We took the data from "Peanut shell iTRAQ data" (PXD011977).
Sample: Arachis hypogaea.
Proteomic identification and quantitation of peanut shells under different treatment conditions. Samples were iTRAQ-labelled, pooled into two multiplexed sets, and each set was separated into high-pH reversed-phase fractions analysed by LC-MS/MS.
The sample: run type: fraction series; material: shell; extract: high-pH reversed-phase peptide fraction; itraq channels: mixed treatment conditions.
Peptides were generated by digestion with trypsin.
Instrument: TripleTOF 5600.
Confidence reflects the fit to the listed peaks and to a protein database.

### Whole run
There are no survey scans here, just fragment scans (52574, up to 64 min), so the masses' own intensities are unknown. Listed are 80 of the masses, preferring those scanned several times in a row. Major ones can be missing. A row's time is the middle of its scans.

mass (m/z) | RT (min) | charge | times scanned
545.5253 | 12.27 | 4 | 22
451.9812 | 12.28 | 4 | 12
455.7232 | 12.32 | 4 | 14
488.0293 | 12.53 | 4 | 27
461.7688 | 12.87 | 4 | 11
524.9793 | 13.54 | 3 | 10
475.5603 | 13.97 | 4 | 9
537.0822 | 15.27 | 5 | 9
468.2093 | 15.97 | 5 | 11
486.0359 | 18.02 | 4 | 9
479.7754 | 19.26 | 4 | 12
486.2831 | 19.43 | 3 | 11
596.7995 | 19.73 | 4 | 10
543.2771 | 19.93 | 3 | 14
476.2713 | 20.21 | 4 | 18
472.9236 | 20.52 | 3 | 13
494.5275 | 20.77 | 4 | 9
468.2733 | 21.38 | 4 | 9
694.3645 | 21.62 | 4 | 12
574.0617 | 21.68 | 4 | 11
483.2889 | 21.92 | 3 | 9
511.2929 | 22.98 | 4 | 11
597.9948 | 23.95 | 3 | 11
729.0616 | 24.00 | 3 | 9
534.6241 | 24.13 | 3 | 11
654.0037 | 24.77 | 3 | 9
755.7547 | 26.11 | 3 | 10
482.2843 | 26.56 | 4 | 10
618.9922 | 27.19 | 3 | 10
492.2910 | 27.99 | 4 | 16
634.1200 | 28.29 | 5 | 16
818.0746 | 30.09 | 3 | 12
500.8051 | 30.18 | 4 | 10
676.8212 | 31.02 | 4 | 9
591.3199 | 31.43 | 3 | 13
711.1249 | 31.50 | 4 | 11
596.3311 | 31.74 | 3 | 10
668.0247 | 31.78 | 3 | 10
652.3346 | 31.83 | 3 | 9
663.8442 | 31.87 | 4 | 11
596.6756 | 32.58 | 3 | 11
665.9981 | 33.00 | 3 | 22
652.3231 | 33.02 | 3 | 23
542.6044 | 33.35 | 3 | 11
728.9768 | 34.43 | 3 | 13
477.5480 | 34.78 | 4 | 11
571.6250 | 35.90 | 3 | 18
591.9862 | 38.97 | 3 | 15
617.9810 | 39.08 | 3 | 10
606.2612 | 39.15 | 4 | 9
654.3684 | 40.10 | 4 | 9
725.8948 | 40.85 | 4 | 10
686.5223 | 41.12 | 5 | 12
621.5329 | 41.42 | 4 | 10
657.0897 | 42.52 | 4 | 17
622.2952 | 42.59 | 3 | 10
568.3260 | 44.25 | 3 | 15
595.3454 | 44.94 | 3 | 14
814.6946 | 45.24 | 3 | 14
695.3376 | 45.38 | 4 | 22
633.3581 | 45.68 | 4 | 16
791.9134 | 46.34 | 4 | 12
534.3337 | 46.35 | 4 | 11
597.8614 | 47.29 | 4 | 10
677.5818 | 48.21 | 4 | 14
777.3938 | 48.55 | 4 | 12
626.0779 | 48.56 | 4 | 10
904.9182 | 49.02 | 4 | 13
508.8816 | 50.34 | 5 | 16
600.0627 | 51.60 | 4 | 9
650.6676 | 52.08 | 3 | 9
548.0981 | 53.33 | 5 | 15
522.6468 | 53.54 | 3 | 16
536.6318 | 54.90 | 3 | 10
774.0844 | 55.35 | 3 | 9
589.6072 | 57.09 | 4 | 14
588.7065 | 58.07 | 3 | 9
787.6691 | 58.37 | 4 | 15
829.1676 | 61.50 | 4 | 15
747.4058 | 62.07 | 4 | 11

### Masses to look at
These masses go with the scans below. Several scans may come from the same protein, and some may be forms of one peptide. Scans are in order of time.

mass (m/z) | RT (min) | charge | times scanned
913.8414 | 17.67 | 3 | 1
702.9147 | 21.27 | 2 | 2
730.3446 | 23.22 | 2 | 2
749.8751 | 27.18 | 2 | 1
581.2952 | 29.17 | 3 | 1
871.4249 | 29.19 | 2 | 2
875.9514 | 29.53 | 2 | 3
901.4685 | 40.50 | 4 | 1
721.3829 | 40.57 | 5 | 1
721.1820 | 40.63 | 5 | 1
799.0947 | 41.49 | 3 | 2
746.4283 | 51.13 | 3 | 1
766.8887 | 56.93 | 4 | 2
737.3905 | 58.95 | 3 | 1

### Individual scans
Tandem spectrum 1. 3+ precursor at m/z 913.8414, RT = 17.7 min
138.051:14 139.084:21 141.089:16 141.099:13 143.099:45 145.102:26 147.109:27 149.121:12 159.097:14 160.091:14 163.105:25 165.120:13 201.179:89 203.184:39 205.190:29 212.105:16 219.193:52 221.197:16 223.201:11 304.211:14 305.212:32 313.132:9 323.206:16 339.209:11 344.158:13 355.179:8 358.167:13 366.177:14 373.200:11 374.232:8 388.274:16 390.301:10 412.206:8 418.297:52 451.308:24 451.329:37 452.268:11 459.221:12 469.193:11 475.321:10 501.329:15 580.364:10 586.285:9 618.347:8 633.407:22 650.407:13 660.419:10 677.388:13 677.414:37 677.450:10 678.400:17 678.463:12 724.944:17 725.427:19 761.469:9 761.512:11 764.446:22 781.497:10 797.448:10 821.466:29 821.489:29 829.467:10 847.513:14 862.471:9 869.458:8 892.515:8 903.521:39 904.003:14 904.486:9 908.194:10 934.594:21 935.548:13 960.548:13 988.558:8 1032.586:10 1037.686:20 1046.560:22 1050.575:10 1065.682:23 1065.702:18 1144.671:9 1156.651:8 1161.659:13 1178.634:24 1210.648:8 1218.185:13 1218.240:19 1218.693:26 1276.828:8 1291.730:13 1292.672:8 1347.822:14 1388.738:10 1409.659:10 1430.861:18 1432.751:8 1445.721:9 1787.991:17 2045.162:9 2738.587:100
Assignment: (+304.21)-LTNK(+304.21)PNATIEDIGSPEK(+304.21) (99%)
Fragment assignments:
- 305.212: whole tag
- 339.209: y3 2+
- 390.301: a1
- 418.297: b1
- 501.329: b2-H2O
- 580.364: y2
- 677.414: y3
- 724.944: b8 2+
- 764.446: y4
- 821.466: y5
- 903.521: b11 2+
- 908.194: precursor-NH3 3+
- 988.558: b13 2+
- 1065.682: b4
- 1161.659: y16 2+
- 1178.634: y8
- 1291.730: y9
- 1347.822: b7
- 1430.861: b8-H2O
- 1787.991: b11-H2O
- 2045.162: b14-H2O

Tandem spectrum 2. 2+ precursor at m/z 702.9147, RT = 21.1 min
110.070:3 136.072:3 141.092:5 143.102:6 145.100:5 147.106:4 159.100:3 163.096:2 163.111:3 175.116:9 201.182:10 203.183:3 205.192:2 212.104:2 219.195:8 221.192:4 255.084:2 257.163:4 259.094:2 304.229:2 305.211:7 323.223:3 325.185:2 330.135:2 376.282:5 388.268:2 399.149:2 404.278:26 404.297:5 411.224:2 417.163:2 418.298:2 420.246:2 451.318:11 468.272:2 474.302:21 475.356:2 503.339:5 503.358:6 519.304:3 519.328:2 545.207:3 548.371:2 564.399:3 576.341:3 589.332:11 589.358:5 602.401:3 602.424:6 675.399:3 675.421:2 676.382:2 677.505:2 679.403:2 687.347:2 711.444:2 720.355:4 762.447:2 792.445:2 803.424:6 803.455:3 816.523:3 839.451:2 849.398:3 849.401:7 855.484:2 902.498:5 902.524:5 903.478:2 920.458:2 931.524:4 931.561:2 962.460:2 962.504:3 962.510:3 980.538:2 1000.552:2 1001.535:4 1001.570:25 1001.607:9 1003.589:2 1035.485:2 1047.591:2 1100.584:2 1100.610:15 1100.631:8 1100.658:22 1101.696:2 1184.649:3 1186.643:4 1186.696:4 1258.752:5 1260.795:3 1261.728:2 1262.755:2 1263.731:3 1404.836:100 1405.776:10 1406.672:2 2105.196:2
Assignment: (+304.21)-VVVVDDSIVR (99%)
Fragment assignments:
- 175.116: y1
- 257.163: y2-NH3
- 305.211: whole tag
- 376.282: a1
- 404.278: b1
- 417.163: internal-VDDS
- 474.302: y4
- 475.356: a2
- 503.358: b2
- 589.332: y5
- 602.424: b3
- 803.424: y7
- 816.523: b5
- 902.498: y8
- 931.524: b6
- 1000.552: b7-H2O
- 1001.570: y9
- 1404.836: precursor

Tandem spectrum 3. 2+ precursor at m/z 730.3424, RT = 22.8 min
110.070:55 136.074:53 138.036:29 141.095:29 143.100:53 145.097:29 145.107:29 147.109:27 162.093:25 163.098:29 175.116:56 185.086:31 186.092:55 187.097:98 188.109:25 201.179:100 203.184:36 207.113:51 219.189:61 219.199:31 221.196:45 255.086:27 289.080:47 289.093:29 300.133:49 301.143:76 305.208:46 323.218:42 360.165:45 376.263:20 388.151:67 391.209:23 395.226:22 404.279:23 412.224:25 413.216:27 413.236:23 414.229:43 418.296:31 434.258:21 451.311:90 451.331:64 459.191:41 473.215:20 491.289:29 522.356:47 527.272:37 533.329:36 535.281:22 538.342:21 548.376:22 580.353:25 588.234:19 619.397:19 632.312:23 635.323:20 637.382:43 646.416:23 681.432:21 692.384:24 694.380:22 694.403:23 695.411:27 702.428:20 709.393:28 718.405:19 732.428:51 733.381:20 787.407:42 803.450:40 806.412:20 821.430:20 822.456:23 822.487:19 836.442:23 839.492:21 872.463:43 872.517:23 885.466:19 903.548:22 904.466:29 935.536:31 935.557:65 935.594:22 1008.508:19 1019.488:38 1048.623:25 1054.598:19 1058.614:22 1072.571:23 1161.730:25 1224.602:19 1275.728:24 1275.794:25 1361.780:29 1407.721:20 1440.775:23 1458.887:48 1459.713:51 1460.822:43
Assignment: (+42.01)-MDVAEYEEK(+304.21) (90%)
Fragment assignments:
- 136.074: Imm-Y
- 289.080: b2
- 305.208: whole tag
- 360.165: a3
- 388.151: b3
- 451.311: y1
- 459.191: b4
- 580.353: y2
- 588.234: b5
- 635.323: y8-NH3 2+
- 692.384: y3-NH3
- 709.393: y3
- 872.463: y4

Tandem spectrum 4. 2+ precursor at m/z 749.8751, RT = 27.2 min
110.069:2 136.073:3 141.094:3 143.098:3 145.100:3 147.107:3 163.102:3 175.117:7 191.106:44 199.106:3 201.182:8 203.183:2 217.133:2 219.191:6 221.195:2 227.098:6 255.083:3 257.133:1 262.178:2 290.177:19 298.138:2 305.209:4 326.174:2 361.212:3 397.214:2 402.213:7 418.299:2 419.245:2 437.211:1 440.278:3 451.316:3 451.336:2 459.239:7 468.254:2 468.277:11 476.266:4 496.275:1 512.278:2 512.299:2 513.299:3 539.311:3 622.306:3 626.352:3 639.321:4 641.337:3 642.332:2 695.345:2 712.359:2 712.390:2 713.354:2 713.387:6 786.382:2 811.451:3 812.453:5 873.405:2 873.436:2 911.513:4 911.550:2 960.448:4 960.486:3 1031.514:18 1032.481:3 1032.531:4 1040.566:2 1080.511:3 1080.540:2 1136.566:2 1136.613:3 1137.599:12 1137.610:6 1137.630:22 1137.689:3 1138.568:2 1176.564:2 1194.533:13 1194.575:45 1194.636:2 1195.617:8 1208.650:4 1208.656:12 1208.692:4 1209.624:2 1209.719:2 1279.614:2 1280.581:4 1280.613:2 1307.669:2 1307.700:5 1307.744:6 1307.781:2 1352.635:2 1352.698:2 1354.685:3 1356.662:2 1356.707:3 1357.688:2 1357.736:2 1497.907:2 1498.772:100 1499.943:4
Assignment: (+304.21)-YASSFYGPFR (99%)
Fragment assignments:
- 136.073: Imm-Y
- 175.117: y1
- 402.213: y3-NH3
- 419.245: y3
- 437.211: y7 2+
- 440.278: a1
- 459.239: y4-NH3
- 468.277: b1
- 476.266: y4
- 539.311: b2
- 622.306: y5-NH3
- 626.352: b3
- 639.321: y5
- 713.387: b4
- 786.382: y6
- 873.436: y7
- 960.448: y8
- 1031.514: y9
- 1080.540: b7
- 1498.772: precursor

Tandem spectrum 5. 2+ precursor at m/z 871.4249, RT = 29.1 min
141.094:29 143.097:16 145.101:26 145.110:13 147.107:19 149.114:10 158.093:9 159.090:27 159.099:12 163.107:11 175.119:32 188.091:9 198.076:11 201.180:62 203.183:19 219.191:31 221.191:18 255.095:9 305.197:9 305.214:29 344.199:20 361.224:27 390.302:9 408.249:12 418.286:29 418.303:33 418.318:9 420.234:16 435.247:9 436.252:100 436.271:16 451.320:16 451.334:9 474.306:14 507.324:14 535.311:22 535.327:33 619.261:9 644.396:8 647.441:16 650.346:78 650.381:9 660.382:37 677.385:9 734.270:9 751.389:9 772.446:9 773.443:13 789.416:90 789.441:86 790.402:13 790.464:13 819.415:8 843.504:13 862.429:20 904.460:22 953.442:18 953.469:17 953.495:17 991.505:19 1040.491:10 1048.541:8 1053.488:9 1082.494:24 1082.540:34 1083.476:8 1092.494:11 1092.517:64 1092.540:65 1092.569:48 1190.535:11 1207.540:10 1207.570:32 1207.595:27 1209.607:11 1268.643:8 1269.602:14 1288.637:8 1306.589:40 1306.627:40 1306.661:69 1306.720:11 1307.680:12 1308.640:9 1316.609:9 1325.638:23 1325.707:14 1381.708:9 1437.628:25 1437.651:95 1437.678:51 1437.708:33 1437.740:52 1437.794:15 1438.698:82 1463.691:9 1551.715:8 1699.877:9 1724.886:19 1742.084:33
Assignment: (+304.21)-MVDTSDEWISVR (99%)
Fragment assignments:
- 158.093: y1-NH3
- 159.090: Imm-W
- 175.119: y1
- 305.214: whole tag
- 344.199: y3-NH3
- 361.224: y3
- 436.252: b1
- 474.306: y4
- 507.324: a2
- 535.327: b2
- 650.346: b3
- 660.382: y5
- 751.389: b4
- 789.416: y6
- 862.429: precursor-H2O 2+
- 904.460: y7
- 953.442: b6
- 1082.494: b7
- 1092.540: y9
- 1190.535: y10-NH3
- 1207.570: y10
- 1288.637: y11-H2O
- 1306.627: y11

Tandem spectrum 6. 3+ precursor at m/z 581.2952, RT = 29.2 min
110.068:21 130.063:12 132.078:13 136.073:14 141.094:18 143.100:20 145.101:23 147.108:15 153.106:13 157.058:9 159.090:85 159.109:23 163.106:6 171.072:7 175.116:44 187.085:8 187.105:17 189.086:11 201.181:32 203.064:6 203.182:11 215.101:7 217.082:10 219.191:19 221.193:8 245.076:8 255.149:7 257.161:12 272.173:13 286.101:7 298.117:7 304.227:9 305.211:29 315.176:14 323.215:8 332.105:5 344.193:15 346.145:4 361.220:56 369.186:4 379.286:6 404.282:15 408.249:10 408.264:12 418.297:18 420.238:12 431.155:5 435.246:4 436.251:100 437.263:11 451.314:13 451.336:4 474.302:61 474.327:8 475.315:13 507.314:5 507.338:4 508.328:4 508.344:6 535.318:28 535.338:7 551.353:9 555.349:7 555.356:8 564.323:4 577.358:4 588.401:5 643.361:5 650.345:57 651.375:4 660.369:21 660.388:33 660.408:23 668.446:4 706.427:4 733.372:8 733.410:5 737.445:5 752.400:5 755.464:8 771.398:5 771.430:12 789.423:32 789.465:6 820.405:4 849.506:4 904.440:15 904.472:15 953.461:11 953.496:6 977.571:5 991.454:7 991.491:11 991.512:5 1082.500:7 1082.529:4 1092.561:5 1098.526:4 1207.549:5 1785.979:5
Same neutral mass as scan 5, in a different charge state and at about the same time. Shared peaks include scan 5's b7, y1, y3, y4, y5, y6, y7 and y10.
Assignment: (+304.21)-MVDTSDEWISVR (99%)
Fragment assignments:
- 159.090: Imm-W
- 175.116: y1
- 189.086: internal-TS
- 203.064: internal-SD
- 215.101: internal-VD
- 217.082: internal-DT
- 245.076: internal-DE
- 257.161: y2-NH3
- 305.211: whole tag
- 344.193: y3-NH3
- 361.220: y3
- 408.264: a1
- 431.155: internal-DEW
- 436.251: b1
- 474.302: y4
- 535.318: b2
- 643.361: y5-NH3
- 650.345: b3
- 660.388: y5
- 733.372: b4-H2O
- 771.430: y6-H2O
- 789.423: y6
- 820.405: b5-H2O
- 904.440: y7
- 953.461: b6
- 991.491: y8
- 1082.500: b7
- 1207.549: y10

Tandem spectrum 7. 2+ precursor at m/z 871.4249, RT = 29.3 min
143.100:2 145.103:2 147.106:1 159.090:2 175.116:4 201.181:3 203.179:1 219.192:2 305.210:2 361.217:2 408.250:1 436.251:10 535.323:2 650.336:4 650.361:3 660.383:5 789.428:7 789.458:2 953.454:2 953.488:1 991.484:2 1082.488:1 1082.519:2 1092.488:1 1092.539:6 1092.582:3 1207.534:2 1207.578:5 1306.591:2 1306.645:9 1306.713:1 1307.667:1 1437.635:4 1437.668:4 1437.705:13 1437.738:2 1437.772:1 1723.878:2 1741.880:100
The same precursor as scan 5 and at about the same time. Shared peaks include that scan's b7, y1, y3, y5, y6, y9, y10 and y11.
Assignment: (+304.21)-MVDTSDEWISVR (99%)
Fragment assignments:
- 159.090: Imm-W
- 175.116: y1
- 305.210: whole tag
- 361.217: y3
- 408.250: a1
- 436.251: b1
- 535.323: b2
- 650.336: b3
- 660.383: y5
- 789.428: y6
- 953.454: b6
- 991.484: y8
- 1082.488: b7
- 1092.539: y9
- 1207.578: y10
- 1306.645: y11
- 1741.880: precursor

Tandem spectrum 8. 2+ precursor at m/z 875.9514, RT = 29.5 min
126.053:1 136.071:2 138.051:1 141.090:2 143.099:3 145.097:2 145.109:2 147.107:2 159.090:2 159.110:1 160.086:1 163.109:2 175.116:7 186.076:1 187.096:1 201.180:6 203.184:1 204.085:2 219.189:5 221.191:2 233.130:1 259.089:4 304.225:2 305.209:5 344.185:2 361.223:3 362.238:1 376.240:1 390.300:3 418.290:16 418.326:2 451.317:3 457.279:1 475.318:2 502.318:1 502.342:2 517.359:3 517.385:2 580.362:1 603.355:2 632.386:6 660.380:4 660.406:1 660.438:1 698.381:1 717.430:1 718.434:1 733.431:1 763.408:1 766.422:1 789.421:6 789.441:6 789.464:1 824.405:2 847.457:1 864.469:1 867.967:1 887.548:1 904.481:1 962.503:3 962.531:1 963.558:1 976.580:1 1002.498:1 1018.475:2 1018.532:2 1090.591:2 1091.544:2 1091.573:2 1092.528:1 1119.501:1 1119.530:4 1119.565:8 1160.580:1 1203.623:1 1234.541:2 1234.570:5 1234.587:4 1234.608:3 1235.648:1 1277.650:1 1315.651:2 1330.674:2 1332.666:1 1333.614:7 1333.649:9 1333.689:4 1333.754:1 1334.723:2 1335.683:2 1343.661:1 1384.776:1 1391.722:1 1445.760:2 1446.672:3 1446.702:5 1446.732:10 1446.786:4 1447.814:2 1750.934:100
Assignment: (+304.21)-IVDTNDEWISVR (99%)
Fragment assignments:
- 159.090: Imm-W
- 175.116: y1
- 305.209: whole tag
- 344.185: y3-NH3
- 361.223: y3
- 390.300: a1
- 418.290: b1
- 457.279: y4-NH3
- 517.359: b2
- 632.386: b3
- 660.380: y5
- 733.431: b4
- 789.421: y6
- 962.503: b6
- 1018.475: y8
- 1091.544: b7
- 1119.530: y9
- 1234.570: y10
- 1277.650: b8
- 1315.651: y11-H2O
- 1333.649: y11

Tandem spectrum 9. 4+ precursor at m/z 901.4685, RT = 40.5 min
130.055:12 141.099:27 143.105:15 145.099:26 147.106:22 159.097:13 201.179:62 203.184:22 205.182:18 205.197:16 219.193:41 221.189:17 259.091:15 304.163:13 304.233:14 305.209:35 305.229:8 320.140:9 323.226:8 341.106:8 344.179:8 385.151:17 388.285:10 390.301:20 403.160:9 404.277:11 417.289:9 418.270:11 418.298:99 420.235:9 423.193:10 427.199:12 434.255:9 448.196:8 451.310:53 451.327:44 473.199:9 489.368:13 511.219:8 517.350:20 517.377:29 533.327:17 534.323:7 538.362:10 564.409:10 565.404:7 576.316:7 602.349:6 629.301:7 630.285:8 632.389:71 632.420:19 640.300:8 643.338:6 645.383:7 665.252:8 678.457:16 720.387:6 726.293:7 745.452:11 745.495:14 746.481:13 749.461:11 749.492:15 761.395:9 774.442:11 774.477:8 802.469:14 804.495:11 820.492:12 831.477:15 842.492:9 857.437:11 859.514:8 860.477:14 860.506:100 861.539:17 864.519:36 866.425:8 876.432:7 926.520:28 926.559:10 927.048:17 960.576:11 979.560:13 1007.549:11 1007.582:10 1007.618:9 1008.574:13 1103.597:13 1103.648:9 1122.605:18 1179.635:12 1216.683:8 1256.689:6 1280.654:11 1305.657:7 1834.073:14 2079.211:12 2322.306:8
Assignment: (+304.21)-LVDLDFN(+0.98)GTEDNLPDK(+304.21)ETIDANLK(+304.21) (98%)
Fragment assignments:
- 390.301: a1
- 418.298: b1
- 451.310: y1
- 489.368: a2
- 517.377: b2
- 564.409: y2
- 632.389: b3
- 678.457: y3
- 745.495: b4
- 749.492: y4
- 820.492: y9 2+
- 842.492: b5-H2O
- 860.506: b5
- 864.519: y5
- 926.520: y11 2+
- 960.576: y6-NH3
- 1007.582: b6
- 1122.605: b7
- 1179.635: b8
- 1280.654: b9
- 1834.073: y11-H2O
- 2079.211: y13

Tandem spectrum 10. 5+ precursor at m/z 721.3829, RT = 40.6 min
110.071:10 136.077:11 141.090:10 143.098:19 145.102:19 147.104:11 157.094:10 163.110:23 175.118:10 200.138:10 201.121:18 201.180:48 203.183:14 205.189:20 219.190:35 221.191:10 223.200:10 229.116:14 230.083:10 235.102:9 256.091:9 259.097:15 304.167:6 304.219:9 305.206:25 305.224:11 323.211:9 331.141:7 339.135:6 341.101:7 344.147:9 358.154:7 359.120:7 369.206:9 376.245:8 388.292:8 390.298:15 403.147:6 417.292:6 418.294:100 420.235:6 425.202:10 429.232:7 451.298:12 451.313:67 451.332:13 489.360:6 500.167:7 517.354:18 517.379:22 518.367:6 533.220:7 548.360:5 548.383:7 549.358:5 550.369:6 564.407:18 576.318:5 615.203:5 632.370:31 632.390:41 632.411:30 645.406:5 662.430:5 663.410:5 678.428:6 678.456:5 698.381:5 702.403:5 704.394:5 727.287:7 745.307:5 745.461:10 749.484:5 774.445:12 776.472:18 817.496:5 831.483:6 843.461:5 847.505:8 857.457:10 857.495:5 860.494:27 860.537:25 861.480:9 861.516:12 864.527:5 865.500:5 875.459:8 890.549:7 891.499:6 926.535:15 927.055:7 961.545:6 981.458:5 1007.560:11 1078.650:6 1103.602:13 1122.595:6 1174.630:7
Same neutral mass as scan 9, in a different charge state and at about the same time. Recurring here: scan 9's b5, b6, b7, y1, y2, y3, y4 and y11 2+.
Assignment: (+304.21)-LVDLDFN(+0.98)GTEDNLPDK(+304.21)ETIDANLK(+304.21) (80%); (+304.21)-LVDLDFNGTEDNLPDK(+304.21)ETIDANLK(+304.21) as its M+1 isotope (5%)
Deamidation and a 13C precursor both add about 1 Da.
Fragment assignments (best match):
- 344.147: internal-DLD
- 359.120: internal-EDN
- 390.298: a1
- 403.147: internal-N(+0.98)GTE
- 418.294: b1
- 451.313: y1
- 564.407: y2
- 632.390: b3
- 678.456: y3
- 749.484: y4
- 860.494: b5
- 926.535: y11 2+
- 1007.560: b6
- 1078.650: y7
- 1122.595: b7

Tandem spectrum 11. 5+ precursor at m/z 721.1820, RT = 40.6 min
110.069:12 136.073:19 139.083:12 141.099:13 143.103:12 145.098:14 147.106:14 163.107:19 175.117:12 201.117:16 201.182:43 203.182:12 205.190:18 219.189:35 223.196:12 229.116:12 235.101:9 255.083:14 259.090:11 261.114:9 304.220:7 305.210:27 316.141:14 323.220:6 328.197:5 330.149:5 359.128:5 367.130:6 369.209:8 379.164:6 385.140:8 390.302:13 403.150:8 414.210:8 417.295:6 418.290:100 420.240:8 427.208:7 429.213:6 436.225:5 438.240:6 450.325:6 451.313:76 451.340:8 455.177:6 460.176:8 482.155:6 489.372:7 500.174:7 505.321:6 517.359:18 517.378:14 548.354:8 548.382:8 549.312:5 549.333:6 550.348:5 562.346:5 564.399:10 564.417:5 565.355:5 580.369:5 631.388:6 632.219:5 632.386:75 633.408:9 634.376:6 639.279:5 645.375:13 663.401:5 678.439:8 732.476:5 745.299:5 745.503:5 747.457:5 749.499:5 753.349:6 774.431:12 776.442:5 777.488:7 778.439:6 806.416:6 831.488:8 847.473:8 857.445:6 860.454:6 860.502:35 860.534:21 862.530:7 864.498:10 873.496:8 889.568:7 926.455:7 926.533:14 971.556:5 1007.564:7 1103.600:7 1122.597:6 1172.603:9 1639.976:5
Against scan 9, this peptide measures about 0.97 Da lighter. The peaks in common include that scan's b1, b3, b5, b6, y1, y2 and y11 2+.
Assignment: (+304.21)-LVDLDFNGTEDNLPDK(+304.21)ETIDANLK(+304.21) (90%)
Fragment assignments:
- 305.210: whole tag
- 390.302: a1
- 418.290: b1
- 451.313: y1
- 489.372: a2
- 517.359: b2
- 564.399: y2
- 632.386: b3
- 678.439: y3
- 847.473: y5-NH3
- 860.502: b5
- 864.498: y5
- 926.533: y11 2+
- 1007.564: b6
- 1103.600: b7-H2O
- 1639.976: y9

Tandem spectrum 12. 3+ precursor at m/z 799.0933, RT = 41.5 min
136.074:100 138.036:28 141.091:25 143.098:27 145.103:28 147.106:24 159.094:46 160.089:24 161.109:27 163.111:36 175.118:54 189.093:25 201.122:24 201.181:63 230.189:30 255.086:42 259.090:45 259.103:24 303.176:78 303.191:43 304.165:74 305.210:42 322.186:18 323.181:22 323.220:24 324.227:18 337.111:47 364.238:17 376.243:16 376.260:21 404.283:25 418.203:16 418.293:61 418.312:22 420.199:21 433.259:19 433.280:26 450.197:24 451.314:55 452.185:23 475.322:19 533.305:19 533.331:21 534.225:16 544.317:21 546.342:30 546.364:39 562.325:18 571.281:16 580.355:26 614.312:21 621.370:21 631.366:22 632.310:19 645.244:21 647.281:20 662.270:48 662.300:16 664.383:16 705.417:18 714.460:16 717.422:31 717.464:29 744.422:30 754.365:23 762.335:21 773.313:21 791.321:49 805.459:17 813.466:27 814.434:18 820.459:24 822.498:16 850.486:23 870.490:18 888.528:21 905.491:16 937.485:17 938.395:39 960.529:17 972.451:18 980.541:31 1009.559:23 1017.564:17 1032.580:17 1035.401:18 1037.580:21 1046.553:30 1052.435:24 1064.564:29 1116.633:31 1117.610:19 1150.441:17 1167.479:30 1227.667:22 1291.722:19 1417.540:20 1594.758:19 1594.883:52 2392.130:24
Assignment: (+304.21)-VYRM(+15.99)GSIFASSIRTSMLR (35%); (+304.21)-AGLPASSIDWLLLHQAN(+0.98)QR (10%)
The evidence is split between these peptides.
Fragment assignments (best match):
- 136.074: Imm-Y
- 175.118: y1
- 304.165: y5 2+
- 404.283: b1
- 870.490: b4
- 1032.580: y9-H2O

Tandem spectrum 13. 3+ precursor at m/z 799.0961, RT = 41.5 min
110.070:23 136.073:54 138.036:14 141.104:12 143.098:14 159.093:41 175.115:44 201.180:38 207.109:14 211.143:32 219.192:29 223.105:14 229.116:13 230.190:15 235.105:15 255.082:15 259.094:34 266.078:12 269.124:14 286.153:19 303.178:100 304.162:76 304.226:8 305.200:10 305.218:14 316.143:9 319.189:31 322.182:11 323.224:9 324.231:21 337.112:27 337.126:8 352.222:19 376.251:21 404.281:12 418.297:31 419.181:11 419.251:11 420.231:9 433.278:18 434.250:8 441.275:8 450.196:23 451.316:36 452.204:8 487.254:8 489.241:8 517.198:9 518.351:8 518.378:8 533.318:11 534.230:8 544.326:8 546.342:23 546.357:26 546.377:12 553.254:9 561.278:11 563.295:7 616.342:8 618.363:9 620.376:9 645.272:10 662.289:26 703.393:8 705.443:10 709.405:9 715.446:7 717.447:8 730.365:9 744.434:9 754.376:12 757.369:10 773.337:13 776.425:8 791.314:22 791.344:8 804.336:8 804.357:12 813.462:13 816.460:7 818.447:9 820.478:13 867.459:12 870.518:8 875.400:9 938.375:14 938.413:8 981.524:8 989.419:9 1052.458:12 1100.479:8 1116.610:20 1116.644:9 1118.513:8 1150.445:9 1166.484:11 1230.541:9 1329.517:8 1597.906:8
Assignment: (+304.21)-AGLPASSIDWLLLHQAN(+0.98)QR (40%)
Fragment assignments:
- 110.070: Imm-H
- 159.093: Imm-W
- 286.153: y2-NH3
- 303.178: y2
- 376.251: b1
- 433.278: b2
- 489.241: y4
- 518.351: a3
- 546.357: b3
- 867.459: y7
- 1116.610: b9

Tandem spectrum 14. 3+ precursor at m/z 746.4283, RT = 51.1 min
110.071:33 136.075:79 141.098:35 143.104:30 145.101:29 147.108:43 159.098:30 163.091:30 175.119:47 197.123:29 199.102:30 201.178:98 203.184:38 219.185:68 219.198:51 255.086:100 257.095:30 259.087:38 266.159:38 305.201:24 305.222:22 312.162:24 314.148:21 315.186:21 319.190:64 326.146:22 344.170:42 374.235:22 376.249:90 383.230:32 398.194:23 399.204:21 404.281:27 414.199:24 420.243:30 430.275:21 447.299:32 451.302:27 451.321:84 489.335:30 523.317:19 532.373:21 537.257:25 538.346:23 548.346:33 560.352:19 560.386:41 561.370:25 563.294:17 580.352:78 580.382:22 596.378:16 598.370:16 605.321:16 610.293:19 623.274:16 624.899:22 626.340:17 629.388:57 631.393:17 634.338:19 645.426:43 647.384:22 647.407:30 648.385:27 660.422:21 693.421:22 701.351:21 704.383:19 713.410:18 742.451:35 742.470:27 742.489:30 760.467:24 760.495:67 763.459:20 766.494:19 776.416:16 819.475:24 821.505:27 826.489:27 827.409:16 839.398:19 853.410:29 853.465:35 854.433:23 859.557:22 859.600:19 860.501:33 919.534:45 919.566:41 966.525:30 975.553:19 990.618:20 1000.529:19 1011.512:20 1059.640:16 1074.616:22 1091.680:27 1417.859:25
Assignment: (+304.21)-AIASIVMSQLPEIEK(+304.21) (99%)
Fragment assignments:
- 376.249: b1
- 451.321: y1
- 489.335: b2
- 532.373: a3
- 580.352: y2
- 629.388: b4-H2O
- 647.407: b4
- 742.470: b5-H2O
- 760.495: b5
- 859.557: b6
- 919.534: y5

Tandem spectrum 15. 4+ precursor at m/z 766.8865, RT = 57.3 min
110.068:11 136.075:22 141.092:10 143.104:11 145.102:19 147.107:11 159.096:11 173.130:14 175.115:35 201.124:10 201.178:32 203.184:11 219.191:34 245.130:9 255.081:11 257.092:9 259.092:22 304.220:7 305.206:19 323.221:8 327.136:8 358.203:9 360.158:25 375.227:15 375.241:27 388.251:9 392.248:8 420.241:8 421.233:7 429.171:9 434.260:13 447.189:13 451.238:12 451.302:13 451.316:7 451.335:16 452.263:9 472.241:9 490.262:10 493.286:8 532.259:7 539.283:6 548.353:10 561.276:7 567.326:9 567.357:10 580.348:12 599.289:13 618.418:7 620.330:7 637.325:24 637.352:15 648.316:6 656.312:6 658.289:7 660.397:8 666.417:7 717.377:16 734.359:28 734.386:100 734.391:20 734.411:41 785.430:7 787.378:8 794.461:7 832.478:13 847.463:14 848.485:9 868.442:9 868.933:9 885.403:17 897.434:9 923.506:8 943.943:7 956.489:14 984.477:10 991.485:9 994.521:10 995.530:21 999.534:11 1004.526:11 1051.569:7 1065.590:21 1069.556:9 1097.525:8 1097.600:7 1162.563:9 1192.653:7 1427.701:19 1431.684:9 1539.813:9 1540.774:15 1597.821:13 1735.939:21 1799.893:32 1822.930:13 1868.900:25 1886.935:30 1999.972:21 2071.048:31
Assignment: (+304.21)-M(+15.99)SVEEIRDFIGSDSLAFLPFDSLR (99%)
Fragment assignments:
- 358.203: y3-NH3
- 360.158: internal-PFD
- 375.241: y3
- 447.189: internal-PFDS
- 490.262: y4
- 539.283: b2
- 620.330: b3-H2O
- 637.325: y5
- 734.386: y6
- 847.463: y7
- 943.943: b14 2+
- 991.485: b15-H2O 2+
- 994.521: y8
- 1065.590: y9
- 1427.701: b9
- 1540.774: b10
- 1597.821: b11
- 1799.893: b13
- 1868.900: b14-H2O
- 1886.935: b14
- 1999.972: b15
- 2071.048: b16

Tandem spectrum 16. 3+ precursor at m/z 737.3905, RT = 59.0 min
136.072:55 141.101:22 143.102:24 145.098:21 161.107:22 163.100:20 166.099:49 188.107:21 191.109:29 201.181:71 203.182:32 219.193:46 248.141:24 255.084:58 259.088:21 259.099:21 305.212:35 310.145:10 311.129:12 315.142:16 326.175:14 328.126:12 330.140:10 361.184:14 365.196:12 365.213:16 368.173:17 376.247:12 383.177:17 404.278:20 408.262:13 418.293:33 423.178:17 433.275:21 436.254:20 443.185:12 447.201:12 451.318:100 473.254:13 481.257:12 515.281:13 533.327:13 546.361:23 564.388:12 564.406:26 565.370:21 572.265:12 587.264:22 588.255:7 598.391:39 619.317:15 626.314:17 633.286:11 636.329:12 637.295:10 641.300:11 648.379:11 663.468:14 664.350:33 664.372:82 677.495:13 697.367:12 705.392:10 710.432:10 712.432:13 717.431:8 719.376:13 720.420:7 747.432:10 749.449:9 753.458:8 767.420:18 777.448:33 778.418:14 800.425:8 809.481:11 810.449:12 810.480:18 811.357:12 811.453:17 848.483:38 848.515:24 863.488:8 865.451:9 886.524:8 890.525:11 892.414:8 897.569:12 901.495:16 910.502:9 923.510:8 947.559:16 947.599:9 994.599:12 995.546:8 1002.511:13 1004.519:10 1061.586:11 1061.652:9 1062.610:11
Assignment: (+304.21)-MIDIAVNFTDGMFK(+304.21) (99%)
Fragment assignments:
- 305.212: whole tag
- 365.213: y3 2+
- 408.262: a1
- 436.254: b1
- 451.318: y1
- 598.391: y2
- 664.372: b3
- 749.449: a4
- 777.448: b4
- 848.483: b5
- 947.559: b6
- 1002.511: y6
- 1061.586: b7

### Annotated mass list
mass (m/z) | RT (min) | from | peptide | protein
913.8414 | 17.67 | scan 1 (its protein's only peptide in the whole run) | (+304.21)-LTNK(+304.21)PNATIEDIGSPEK(+304.21) | PsbP C-terminal domain-containing protein (A0A445B2D4) (rests on one peptide)
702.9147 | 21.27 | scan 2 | (+304.21)-VVVVDDSIVR | amidophosphoribosyltransferase (A0A445E319)
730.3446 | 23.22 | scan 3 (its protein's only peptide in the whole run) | (+42.01)-MDVAEYEEK(+304.21) | RING-type E3 ubiquitin transferase (A0A445DLH8) (rests on one peptide)
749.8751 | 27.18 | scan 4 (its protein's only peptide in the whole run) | (+304.21)-YASSFYGPFR | Delta-aminolevulinic acid dehydratase (A0A445CA05) (rests on one peptide)
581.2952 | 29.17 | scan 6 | (+304.21)-MVDTSDEWISVR | a variant or close relative of beta-ketoacyl-[acyl-carrier-protein] synthase III (A0A445BQK3)
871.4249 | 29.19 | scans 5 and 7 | (+304.21)-MVDTSDEWISVR | a variant or close relative of beta-ketoacyl-[acyl-carrier-protein] synthase III (A0A445BQK3)
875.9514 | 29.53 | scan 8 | (+304.21)-IVDTNDEWISVR | beta-ketoacyl-[acyl-carrier-protein] synthase III (A0A445BQK3)
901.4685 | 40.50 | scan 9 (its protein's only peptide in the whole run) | (+304.21)-LVDLDFN(+0.98)GTEDNLPDK(+304.21)ETIDANLK(+304.21) | Tyrosinase copper-binding domain-containing protein (A0A444WYG1) (rests on one peptide)
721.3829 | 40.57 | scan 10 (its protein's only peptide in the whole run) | (+304.21)-LVDLDFN(+0.98)GTEDNLPDK(+304.21)ETIDANLK(+304.21) (uncertain) | Tyrosinase copper-binding domain-containing protein (A0A444WYG1) (rests on one peptide)
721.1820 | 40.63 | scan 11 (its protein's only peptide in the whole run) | (+304.21)-LVDLDFNGTEDNLPDK(+304.21)ETIDANLK(+304.21) | Tyrosinase copper-binding domain-containing protein (A0A444WYG1) (rests on one peptide)
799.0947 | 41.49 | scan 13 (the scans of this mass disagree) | (+304.21)-AGLPASSIDWLLLHQAN(+0.98)QR (only a guess) | beta-ketoacyl-[acyl-carrier-protein] synthase III (A0A445BQK3), if the peptide is right
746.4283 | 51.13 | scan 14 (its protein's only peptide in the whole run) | (+304.21)-AIASIVMSQLPEIEK(+304.21) | Lipid-binding serum glycoprotein C-terminal domain-containing protein (A0A445C392) (rests on one peptide)
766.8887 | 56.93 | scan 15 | (+304.21)-M(+15.99)SVEEIRDFIGSDSLAFLPFDSLR | amidophosphoribosyltransferase (A0A445E319)
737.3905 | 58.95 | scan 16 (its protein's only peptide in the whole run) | (+304.21)-MIDIAVNFTDGMFK(+304.21) | Uncharacterized protein (A0A445B2H7) (rests on one peptide)

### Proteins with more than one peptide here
- Scans 2 and 15: 2 peptides of amidophosphoribosyltransferase (Ahy_A03g016364, A0A445E319). These scans cover residues 427-436 and 485-508 of its 581 residues.
- Scans 5, 6, 7 and 8: 2 peptides of beta-ketoacyl-[acyl-carrier-protein] synthase III (Ahy_A09g046709, A0A445BQK3) or of its close relatives. Scan 13 may belong here too.